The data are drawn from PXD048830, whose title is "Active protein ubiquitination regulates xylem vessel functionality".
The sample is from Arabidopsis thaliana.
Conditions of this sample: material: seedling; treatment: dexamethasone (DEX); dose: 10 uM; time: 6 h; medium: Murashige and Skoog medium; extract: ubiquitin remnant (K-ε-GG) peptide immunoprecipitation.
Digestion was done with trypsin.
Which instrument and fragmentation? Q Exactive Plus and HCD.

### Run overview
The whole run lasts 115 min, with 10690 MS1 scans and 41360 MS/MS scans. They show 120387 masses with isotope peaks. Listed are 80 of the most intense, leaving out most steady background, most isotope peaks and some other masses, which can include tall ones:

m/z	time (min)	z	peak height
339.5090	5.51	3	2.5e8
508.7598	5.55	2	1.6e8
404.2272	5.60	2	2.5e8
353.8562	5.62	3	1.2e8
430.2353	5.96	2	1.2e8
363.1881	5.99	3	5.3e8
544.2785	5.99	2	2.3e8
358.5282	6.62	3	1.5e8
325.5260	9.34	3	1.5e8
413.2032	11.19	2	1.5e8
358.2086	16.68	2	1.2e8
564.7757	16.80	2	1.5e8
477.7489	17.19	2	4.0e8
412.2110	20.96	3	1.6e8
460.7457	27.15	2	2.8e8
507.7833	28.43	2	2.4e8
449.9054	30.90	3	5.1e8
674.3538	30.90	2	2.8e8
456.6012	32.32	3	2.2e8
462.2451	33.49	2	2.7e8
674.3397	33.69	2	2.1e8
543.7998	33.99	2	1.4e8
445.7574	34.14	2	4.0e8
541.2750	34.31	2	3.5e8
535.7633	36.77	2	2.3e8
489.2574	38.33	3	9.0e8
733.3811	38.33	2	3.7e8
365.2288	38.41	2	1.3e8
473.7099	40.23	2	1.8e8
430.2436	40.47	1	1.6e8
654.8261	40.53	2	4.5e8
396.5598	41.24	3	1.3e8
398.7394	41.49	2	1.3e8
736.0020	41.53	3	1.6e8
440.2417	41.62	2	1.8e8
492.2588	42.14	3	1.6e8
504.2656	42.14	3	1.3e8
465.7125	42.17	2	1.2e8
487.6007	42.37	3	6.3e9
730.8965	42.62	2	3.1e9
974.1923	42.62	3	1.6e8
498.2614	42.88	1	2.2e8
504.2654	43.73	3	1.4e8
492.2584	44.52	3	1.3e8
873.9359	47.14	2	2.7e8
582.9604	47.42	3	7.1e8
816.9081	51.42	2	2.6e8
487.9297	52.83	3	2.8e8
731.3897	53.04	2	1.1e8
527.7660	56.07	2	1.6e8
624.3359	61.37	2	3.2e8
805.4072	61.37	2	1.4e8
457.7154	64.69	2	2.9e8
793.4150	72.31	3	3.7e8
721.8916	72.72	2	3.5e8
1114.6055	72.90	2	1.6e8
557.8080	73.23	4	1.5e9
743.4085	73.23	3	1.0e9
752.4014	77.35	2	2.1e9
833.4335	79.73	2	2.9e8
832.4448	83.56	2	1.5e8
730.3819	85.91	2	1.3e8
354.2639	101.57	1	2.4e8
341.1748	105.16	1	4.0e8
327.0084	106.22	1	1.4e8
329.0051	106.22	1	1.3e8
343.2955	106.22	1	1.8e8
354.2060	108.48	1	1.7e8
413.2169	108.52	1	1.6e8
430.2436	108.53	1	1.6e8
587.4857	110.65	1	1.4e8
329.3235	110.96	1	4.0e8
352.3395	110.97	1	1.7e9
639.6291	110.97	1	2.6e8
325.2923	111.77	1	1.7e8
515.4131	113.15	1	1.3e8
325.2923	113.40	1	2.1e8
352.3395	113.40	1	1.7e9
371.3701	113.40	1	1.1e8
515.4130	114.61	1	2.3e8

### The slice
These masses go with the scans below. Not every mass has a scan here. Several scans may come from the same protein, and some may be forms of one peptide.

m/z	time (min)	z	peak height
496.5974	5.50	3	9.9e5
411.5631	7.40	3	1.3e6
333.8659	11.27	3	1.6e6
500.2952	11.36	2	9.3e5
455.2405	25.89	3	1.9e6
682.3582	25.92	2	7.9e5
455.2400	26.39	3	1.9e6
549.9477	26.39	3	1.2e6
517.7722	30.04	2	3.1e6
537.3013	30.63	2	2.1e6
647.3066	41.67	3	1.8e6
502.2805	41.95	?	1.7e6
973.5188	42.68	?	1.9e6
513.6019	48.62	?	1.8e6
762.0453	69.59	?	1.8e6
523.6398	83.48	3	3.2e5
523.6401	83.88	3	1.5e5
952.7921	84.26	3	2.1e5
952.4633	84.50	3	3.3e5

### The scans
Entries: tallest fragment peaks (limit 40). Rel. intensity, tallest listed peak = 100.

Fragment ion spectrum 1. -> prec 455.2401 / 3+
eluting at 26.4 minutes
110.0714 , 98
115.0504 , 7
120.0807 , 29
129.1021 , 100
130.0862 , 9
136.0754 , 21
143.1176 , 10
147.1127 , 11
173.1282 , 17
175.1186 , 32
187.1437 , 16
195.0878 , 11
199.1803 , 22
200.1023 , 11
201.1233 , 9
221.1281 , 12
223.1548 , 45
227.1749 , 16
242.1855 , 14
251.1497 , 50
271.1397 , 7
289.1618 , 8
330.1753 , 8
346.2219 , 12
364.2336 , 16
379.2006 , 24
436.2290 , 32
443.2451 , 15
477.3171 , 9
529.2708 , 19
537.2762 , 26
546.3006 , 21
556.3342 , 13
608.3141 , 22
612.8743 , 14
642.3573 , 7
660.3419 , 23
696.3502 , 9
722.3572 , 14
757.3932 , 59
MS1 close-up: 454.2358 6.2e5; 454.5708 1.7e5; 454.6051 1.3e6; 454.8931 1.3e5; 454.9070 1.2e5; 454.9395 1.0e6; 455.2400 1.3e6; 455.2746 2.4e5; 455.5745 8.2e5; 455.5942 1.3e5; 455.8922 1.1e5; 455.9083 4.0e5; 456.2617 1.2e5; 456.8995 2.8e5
Possible peptides:
1. SK(+114.04)AQINATFNR, 99%
From: Annexin D1 (ANN1, Q9SYT0)
What each peak is:
175.1186 y1
289.1618 y2
436.2290 y3
537.2762 y4
608.3141 y5
722.3572 y6
330.1753 b2
529.2708 b4
642.3573 b5
120.0807 immonium F
Likely interfering peptide: HLILKPNGSNLR (3+, m/z 454.61): b2 251.1497, b3 364.2336, b4 477.3171, y5 546.3006, y6 660.3419, y7 757.3932

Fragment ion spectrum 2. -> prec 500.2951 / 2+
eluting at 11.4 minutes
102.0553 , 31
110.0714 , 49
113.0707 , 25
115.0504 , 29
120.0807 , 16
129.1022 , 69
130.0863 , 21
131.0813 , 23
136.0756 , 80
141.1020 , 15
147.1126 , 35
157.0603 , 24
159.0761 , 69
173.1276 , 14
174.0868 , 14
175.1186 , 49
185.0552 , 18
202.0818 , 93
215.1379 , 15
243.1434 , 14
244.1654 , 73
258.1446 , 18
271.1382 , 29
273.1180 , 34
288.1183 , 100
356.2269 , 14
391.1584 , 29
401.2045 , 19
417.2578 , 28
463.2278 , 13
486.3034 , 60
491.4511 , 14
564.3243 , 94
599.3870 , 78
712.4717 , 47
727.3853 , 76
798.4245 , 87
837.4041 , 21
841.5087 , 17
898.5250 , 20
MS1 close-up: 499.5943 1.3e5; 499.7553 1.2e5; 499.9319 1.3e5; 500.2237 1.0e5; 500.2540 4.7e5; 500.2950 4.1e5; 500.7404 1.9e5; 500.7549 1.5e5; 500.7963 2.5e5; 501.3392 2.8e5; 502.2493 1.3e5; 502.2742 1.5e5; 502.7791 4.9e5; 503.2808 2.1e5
Possible peptides:
1. TGEIIK(+114.04)PK, 99%
From: Pre-mRNA-processing factor 19 homolog 2 (PRP19B, O22785)
What each peak is:
147.1126 y1
244.1654 y2
486.3034 y3
599.3870 y4
712.4717 y5
841.5087 y6
159.0761 b2
288.1183 b3
401.2045 b4
129.1022 y1-H2O
130.0863 y1-NH3
131.0813 a2
102.0553 immonium E

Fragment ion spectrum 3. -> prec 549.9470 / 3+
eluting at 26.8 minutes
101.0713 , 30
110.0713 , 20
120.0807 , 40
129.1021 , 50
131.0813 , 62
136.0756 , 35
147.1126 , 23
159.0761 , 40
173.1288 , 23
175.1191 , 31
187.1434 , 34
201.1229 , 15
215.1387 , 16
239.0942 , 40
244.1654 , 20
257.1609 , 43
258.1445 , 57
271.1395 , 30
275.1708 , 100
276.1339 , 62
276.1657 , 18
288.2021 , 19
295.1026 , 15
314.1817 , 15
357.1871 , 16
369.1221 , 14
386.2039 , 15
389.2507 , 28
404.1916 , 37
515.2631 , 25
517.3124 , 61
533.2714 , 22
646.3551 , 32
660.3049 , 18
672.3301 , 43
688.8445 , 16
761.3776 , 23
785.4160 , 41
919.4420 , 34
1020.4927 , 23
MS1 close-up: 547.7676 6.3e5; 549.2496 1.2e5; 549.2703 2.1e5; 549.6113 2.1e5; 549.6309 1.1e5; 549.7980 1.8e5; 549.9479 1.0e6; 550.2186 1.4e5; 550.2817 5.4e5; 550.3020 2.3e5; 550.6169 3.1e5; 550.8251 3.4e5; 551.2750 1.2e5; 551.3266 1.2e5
Possible peptides:
1. SAINK(+114.04)TGTDEGALTR, 99%
From: Annexin D1 (ANN1, Q9SYT0)
What each peak is:
175.1191 y1
276.1657 y2
389.2507 y3
517.3124 y5
646.3551 y6
761.3776 y7
919.4420 y9
1020.4927 y10
688.8445 y12++
159.0761 b2
386.2039 b4
131.0813 a2
244.1654 a3

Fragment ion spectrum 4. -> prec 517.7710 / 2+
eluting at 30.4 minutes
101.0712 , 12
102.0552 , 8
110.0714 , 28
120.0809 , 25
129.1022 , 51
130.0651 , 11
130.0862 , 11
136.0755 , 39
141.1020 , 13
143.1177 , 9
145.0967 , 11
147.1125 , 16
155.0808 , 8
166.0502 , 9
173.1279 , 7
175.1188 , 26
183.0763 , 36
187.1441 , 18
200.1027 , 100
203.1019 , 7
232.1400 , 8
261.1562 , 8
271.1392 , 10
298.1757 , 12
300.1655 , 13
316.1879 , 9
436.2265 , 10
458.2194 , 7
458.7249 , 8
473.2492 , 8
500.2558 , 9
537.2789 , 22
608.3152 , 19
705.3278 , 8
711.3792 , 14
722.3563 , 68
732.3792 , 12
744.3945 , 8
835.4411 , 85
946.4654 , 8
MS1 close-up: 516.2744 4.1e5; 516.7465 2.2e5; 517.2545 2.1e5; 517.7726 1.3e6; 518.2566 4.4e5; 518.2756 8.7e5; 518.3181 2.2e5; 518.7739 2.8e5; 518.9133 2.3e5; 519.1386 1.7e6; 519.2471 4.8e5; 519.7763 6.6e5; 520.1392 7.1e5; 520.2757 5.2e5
Compared with scan 1, the neutral mass is about 329.17 Da lighter. Shared peaks include scan 1's y1, y3, y4, y5 and y6. Moved by the same mass: that scan's b4 to 200.1027 (b2 here).
Possible peptides:
1. AQINATFNR, 99%
From: Annexin D1 (ANN1, Q9SYT0)
What each peak is:
175.1188 y1
436.2265 y3
537.2789 y4
608.3152 y5
722.3563 y6
835.4411 y7
200.1027 b2
705.3278 y6-NH3
946.4654 y8-NH3
473.2492 y8-H2O++
183.0763 b2-NH3
101.0712 immonium Q
120.0809 immonium F

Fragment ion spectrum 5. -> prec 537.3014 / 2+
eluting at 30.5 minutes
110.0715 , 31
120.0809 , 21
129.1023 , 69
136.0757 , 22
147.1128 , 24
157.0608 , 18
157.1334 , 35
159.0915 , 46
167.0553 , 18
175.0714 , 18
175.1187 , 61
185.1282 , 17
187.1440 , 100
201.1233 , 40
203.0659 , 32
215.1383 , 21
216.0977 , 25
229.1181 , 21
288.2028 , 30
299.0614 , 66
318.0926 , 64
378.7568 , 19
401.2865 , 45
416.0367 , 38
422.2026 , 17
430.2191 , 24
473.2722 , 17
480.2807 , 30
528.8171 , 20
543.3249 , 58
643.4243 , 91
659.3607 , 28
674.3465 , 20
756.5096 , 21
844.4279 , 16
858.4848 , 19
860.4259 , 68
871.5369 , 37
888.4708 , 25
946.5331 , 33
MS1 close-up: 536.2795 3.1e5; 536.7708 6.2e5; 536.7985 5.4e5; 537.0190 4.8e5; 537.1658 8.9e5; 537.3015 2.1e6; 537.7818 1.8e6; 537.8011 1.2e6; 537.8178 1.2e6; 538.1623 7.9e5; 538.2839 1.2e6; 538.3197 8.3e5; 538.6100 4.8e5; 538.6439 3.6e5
Possible peptides:
1. SDDIK(+114.04)ILR, 99%
From: Eukaryotic initiation factor 4A-III homolog (EIF4A3, Q94A52)
What each peak is:
175.1187 y1
288.2028 y2
401.2865 y3
643.4243 y4
756.5096 y5
378.7568 y5++
871.5369 y6
203.0659 b2
318.0926 b3
175.0714 a2

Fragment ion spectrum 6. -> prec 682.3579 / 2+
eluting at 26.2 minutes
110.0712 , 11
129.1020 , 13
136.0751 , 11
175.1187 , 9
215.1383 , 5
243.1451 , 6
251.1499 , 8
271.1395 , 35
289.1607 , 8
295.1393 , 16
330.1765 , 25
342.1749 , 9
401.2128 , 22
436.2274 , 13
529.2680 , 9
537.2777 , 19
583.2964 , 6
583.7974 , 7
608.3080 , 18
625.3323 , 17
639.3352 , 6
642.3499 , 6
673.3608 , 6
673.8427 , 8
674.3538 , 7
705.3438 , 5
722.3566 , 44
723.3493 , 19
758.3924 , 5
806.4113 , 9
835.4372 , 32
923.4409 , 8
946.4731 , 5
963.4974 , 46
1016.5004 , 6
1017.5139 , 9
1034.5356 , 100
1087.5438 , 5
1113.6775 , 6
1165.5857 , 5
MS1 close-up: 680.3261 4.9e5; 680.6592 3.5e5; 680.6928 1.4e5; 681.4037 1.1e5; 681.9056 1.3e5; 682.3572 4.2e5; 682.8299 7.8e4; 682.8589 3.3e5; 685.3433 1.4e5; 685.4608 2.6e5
The same neutral mass as scan 1, in a different charge state and at about the same time. Recurring here: scan 1's b4, b5, y1, y2, y3, y4, y5 and y6.
Possible peptides:
1. SK(+114.04)AQINATFNR, 99%
From: Annexin D1 (ANN1, Q9SYT0)
What each peak is:
175.1187 y1
289.1607 y2
436.2274 y3
537.2777 y4
608.3080 y5
722.3566 y6
835.4372 y7
963.4974 y8
1034.5356 y9
330.1765 b2
401.2128 b3
529.2680 b4
642.3499 b5
946.4731 y8-NH3
1017.5139 y9-NH3
625.3323 b5-NH3
673.8427 p-NH3++

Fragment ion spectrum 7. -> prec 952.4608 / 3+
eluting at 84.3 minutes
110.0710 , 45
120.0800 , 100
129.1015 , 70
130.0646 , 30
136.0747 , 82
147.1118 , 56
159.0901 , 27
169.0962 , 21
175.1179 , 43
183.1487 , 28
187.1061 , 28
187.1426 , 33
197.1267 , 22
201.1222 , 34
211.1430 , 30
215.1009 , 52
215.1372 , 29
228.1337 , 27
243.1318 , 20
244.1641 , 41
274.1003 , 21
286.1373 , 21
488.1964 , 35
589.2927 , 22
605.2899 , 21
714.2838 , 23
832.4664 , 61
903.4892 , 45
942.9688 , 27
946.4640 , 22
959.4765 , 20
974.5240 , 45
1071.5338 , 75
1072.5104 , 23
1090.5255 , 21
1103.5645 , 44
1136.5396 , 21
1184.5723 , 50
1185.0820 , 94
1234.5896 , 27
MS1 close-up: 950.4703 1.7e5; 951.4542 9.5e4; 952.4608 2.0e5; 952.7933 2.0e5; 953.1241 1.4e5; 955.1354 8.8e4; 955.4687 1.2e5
Possible peptides:
1. VDASDPEPEDLIDDQLEAAGFK(+114.04)AAPK, 90%
From: Histone deacetylase HDT3 (HDT3, Q9LZR5)
What each peak is:
147.1118 y1
244.1641 y2
832.4664 y7
903.4892 y8
974.5240 y9
1103.5645 y10
1071.5338 y19++
1184.5723 y21++
215.1009 b2
286.1373 b3
488.1964 b5
714.2838 b7
129.1015 y1-H2O
187.1061 a2
946.4640 p-H2O+++
169.0962 AP internal
215.1372 LE-CO internal
243.1318 LE internal
274.1003 DAS internal
120.0800 immonium F
1185.0820 y21++ M+1

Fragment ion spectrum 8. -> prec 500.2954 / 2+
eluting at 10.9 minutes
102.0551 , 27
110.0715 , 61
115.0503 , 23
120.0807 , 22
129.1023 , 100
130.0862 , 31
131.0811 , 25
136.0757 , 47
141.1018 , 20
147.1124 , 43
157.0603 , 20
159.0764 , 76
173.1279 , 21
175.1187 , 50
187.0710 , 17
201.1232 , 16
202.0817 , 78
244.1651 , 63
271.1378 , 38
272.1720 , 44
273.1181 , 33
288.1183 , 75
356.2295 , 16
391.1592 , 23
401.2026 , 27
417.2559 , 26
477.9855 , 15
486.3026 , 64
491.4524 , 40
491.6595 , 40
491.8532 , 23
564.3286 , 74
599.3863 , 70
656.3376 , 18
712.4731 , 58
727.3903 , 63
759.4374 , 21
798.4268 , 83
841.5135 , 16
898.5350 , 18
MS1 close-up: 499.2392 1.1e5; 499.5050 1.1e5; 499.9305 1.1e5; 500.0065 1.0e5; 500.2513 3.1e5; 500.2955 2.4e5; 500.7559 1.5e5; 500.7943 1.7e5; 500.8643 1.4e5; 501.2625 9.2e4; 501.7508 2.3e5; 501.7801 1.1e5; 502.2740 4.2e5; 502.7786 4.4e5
The same precursor as scan 2. The peaks in common include scan 2's b3, b4, y1, y2, y3, y4, y5 and y6.
Possible peptides:
1. TGEIIK(+114.04)PK, 99%
From: Pre-mRNA-processing factor 19 homolog 2 (PRP19B, O22785)
What each peak is:
147.1124 y1
244.1651 y2
486.3026 y3
599.3863 y4
712.4731 y5
841.5135 y6
898.5350 y7
159.0764 b2
288.1183 b3
401.2026 b4
129.1023 y1-H2O
130.0862 y1-NH3
131.0811 a2
102.0551 immonium E

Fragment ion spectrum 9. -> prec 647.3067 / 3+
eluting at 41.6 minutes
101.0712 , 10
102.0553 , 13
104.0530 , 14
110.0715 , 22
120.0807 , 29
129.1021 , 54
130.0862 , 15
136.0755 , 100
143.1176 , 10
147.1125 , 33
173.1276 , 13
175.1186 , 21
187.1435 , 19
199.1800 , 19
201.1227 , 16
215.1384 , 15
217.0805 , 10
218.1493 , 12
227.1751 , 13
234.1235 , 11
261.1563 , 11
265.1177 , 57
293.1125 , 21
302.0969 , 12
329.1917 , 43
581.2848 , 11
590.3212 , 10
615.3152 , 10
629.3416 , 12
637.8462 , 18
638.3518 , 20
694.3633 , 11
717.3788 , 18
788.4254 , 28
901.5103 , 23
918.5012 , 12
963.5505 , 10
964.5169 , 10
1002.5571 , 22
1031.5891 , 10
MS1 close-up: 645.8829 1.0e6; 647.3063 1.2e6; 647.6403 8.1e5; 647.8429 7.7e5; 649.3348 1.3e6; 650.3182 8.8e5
Possible peptides:
1. YEGDEVNMTLAK(+114.04)QEAK, 90%
From: Annexin D1 (ANN1, Q9SYT0)
What each peak is:
147.1125 y1
218.1493 y2
788.4254 y6
901.5103 y7
1002.5571 y8
293.1125 b2
129.1021 y1-H2O
130.0862 y1-NH3
201.1227 y2-NH3
615.3152 y10-H2O++
265.1177 a2
187.1435 TL-CO internal
215.1384 TL internal
302.0969 EGD internal
101.0712 immonium Q
102.0553 immonium E
104.0530 immonium M
136.0755 immonium Y

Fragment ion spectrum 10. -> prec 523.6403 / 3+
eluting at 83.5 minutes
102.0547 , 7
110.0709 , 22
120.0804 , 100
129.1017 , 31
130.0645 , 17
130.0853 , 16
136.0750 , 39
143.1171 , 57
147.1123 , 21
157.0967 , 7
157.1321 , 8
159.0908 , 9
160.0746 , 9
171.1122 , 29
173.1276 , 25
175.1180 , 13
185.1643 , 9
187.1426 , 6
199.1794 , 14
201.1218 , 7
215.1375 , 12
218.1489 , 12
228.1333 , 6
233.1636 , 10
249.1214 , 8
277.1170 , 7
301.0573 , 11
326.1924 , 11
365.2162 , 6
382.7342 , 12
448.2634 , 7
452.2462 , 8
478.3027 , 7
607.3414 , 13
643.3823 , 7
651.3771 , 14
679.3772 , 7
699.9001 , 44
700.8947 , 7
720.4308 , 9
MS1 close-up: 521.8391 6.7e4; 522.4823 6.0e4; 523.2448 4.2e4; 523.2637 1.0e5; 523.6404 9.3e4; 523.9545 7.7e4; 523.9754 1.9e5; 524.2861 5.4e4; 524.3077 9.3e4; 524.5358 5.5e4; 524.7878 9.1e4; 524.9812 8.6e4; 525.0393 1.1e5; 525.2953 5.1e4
Possible peptides:
1. VAPPEK(+114.04)LLELFAK, 99%
From: Bet v I/Major latex protein domain-containing protein (At1g23130, A0A5S9VMU6)
What each peak is:
147.1123 y1
218.1489 y2
478.3027 y4
607.3414 y5
720.4308 y6
651.3771 y10++
699.9001 y11++
171.1122 b2
365.2162 b4
129.1017 y1-H2O
130.0853 y1-NH3
201.1218 y2-NH3
143.1171 a2
679.3772 PPEK(+114.04)L internal
102.0547 immonium E
120.0804 immonium F

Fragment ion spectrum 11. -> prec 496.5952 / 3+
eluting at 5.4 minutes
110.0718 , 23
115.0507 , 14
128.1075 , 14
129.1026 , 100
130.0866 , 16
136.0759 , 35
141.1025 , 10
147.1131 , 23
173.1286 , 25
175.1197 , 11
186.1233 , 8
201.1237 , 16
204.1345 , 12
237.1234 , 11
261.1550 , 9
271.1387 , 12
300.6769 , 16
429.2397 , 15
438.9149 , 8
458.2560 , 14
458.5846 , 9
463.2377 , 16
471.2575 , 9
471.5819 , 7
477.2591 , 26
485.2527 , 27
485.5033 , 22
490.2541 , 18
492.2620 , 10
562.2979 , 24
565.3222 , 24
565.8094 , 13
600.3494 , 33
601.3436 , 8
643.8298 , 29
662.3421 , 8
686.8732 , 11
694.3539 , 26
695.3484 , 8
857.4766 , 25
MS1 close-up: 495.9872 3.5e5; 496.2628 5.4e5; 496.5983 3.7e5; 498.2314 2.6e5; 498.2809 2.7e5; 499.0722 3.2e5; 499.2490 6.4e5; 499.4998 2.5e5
Possible peptides:
1. VTYKEEHPK(+114.04)NK isolated at M+1, 99%
From: High mobility group B protein 3 (HMGB3, P93047)
What each peak is:
147.1131 y1
261.1550 y2
600.3494 y4
300.6769 y4++
562.2979 y8++
643.8298 y9++
694.3539 y10++
463.2377 y10+++
201.1237 b2
129.1026 y1-H2O
130.0866 y1-NH3
173.1286 a2
490.2541 p-H2O+++
477.2591 HPK(+114.04) internal
110.0718 immonium H
136.0759 immonium Y

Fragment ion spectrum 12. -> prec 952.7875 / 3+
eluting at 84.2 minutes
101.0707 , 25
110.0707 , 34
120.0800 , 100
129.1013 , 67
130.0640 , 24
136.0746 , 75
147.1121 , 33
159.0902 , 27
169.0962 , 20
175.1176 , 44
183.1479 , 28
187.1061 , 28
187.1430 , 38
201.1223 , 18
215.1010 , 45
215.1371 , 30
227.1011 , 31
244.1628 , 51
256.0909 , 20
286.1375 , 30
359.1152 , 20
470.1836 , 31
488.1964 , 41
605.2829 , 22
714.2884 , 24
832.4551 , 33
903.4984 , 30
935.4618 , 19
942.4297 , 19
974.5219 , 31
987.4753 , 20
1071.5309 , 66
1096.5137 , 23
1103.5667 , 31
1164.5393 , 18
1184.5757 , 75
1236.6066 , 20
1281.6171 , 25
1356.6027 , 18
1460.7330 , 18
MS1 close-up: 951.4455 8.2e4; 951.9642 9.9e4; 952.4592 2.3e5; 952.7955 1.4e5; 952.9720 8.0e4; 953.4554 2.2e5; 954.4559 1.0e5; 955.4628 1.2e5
Possible peptides:
1. VDASDPEPEDLIDDQLEAAGFK(+114.04)AAPK isolated at M+1, 90%
From: Histone deacetylase HDT3 (HDT3, Q9LZR5)
What each peak is:
147.1121 y1
244.1628 y2
832.4551 y7
903.4984 y8
1103.5667 y10
1071.5309 y19++
1184.5757 y21++
215.1010 b2
286.1375 b3
488.1964 b5
714.2884 b7
129.1013 y1-H2O
470.1836 b5-H2O
187.1061 a2
169.0962 AP internal
227.1011 PE internal
359.1152 DDQ internal
101.0707 immonium Q
120.0800 immonium F

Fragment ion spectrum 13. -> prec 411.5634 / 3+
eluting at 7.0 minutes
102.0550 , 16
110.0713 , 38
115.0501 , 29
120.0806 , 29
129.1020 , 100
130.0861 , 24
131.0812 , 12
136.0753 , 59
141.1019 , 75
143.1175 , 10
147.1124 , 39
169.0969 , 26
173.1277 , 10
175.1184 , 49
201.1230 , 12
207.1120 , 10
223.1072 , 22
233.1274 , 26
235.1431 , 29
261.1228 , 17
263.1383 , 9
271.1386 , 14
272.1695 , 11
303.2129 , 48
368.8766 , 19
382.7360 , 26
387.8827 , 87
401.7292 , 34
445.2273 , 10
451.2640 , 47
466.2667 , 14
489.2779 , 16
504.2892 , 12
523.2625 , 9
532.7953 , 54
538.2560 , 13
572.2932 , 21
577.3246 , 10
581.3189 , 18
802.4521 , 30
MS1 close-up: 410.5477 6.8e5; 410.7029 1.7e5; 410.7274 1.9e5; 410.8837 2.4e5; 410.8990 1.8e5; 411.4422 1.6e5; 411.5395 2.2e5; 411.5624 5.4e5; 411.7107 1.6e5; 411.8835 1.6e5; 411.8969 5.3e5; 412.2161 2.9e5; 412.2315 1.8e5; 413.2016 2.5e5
Possible peptides:
1. APYVAK(+114.04)ADKR, 99%
From: High mobility group B protein 3 (HMGB3, P93047)
What each peak is:
175.1184 y1
303.2129 y2
489.2779 y4
802.4521 y6
401.7292 y6++
451.2640 y7++
532.7953 y8++
581.3189 y9++
387.8827 y9+++
169.0969 b2
141.1019 a2
233.1274 PY-CO internal
235.1431 YV-CO internal
261.1228 PY internal
263.1383 YV internal
136.0753 immonium Y

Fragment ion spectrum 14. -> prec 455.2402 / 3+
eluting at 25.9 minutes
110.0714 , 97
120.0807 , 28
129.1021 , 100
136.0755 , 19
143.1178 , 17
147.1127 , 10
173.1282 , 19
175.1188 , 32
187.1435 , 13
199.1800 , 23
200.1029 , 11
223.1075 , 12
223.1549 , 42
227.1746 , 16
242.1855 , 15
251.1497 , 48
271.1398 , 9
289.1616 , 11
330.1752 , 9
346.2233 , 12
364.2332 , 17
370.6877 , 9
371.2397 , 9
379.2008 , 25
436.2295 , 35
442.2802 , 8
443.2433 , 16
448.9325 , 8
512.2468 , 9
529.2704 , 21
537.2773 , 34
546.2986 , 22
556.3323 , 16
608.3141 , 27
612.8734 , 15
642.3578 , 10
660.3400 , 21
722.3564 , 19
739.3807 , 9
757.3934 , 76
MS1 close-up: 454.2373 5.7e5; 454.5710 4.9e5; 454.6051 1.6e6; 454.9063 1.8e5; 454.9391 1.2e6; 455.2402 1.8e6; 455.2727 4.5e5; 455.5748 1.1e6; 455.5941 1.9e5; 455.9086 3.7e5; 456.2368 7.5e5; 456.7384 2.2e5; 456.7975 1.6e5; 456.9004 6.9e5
Same precursor as scan 1. Shared peaks include that scan's b4, b5, y1, y2, y3, y4, y5 and y6.
Possible peptides:
1. SK(+114.04)AQINATFNR, 99%
From: Annexin D1 (ANN1, Q9SYT0)
What each peak is:
175.1188 y1
289.1616 y2
436.2295 y3
537.2773 y4
608.3141 y5
722.3564 y6
330.1752 b2
529.2704 b4
642.3578 b5
512.2468 b4-NH3
120.0807 immonium F
Likely interfering peptide: HLILKPNGSNLR (3+, m/z 454.61): b2 251.1497, b3 364.2332, y5 546.2986, y6 660.3400, y7 757.3934

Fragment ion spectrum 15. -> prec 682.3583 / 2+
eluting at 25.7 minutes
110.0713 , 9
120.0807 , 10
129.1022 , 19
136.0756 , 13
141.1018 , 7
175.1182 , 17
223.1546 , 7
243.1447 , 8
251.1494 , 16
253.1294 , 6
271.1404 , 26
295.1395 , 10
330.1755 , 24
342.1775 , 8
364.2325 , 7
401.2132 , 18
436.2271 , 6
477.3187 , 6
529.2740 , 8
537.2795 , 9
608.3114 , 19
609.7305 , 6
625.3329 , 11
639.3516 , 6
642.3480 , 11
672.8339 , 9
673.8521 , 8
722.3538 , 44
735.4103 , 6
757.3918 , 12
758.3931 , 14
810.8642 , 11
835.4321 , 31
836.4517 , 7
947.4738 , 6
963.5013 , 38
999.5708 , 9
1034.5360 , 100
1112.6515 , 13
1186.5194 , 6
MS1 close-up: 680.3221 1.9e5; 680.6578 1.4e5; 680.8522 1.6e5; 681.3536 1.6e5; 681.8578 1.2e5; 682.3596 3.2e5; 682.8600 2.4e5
The same precursor as scan 6. Shared peaks include scan 6's y1, y3, y4, y5, y6, y7, y8 and y9.
Possible peptides:
1. SK(+114.04)AQINATFNR, 99%
From: Annexin D1 (ANN1, Q9SYT0)
What each peak is:
175.1182 y1
436.2271 y3
537.2795 y4
608.3114 y5
722.3538 y6
835.4321 y7
963.5013 y8
1034.5360 y9
330.1755 b2
401.2132 b3
529.2740 b4
642.3480 b5
625.3329 b5-NH3
673.8521 p-NH3++
120.0807 immonium F

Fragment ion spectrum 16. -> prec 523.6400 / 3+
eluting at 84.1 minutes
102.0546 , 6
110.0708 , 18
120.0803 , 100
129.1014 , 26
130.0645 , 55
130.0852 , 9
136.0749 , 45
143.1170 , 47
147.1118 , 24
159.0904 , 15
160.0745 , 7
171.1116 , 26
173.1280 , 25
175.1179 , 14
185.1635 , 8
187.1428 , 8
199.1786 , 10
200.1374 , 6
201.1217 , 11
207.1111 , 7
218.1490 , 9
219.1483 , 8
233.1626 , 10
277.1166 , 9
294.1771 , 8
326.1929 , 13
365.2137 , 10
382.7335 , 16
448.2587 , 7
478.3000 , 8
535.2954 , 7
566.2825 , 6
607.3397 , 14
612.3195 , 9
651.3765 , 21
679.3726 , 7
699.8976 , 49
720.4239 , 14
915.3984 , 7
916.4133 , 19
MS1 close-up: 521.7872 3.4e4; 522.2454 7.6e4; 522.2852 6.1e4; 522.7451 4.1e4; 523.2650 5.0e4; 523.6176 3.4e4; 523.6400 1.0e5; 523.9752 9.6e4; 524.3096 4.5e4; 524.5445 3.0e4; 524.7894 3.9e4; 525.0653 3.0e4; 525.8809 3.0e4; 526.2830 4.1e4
Same precursor as scan 10. Recurring here: that scan's b4, y1, y2, y4, y5, y6, y10++ and y11++.
Possible peptides:
1. VAPPEK(+114.04)LLELFAK, 99%
From: Bet v I/Major latex protein domain-containing protein (At1g23130, A0A5S9VMU6)
What each peak is:
147.1118 y1
218.1490 y2
478.3000 y4
607.3397 y5
720.4239 y6
651.3765 y10++
699.8976 y11++
171.1116 b2
365.2137 b4
129.1014 y1-H2O
130.0852 y1-NH3
200.1374 y2-H2O
201.1217 y2-NH3
143.1170 a2
679.3726 PPEK(+114.04)L internal
102.0546 immonium E
120.0803 immonium F

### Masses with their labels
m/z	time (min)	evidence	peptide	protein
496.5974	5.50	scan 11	VTYKEEHPK(+114.04)NK isolated at M+1	HMGB3
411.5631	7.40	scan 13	APYVAK(+114.04)ADKR	HMGB3
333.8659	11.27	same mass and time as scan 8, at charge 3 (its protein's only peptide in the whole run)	TGEIIK(+114.04)PK	PRP19B (rests on one peptide)
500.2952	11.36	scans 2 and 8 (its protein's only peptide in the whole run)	TGEIIK(+114.04)PK	PRP19B (rests on one peptide)
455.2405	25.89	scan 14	SK(+114.04)AQINATFNR	ANN1
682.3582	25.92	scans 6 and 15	SK(+114.04)AQINATFNR	ANN1
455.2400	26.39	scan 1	SK(+114.04)AQINATFNR	ANN1
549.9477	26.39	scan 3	SAINK(+114.04)TGTDEGALTR	ANN1
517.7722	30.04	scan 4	AQINATFNR	ANN1
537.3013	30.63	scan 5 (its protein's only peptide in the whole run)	SDDIK(+114.04)ILR	EIF4A3 (rests on one peptide)
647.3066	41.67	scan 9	YEGDEVNMTLAK(+114.04)QEAK	ANN1
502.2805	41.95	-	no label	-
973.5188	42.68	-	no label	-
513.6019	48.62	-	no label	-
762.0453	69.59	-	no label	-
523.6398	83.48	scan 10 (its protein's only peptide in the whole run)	VAPPEK(+114.04)LLELFAK	Bet v I/Major latex protein domain-containing protein (A0A5S9VMU6) (rests on one peptide)
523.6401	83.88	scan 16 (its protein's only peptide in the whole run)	VAPPEK(+114.04)LLELFAK	Bet v I/Major latex protein domain-containing protein (A0A5S9VMU6) (rests on one peptide)
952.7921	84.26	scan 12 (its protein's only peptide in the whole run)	VDASDPEPEDLIDDQLEAAGFK(+114.04)AAPK isolated at M+1	HDT3 (rests on one peptide)
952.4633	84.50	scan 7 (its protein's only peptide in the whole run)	VDASDPEPEDLIDDQLEAAGFK(+114.04)AAPK	HDT3 (rests on one peptide)

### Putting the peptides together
- Scans 1, 3, 4, 6, 9, 14 and 15: 4 peptides of Annexin D1 (ANN1, Q9SYT0). These scans cover residues 158-173, 197-207 and 253-267 of its 317 residues.
- Scans 11 and 13: 2 peptides of High mobility group B protein 3 (HMGB3, P93047). These scans cover residues 51-61 and 83-92 of its 141 residues.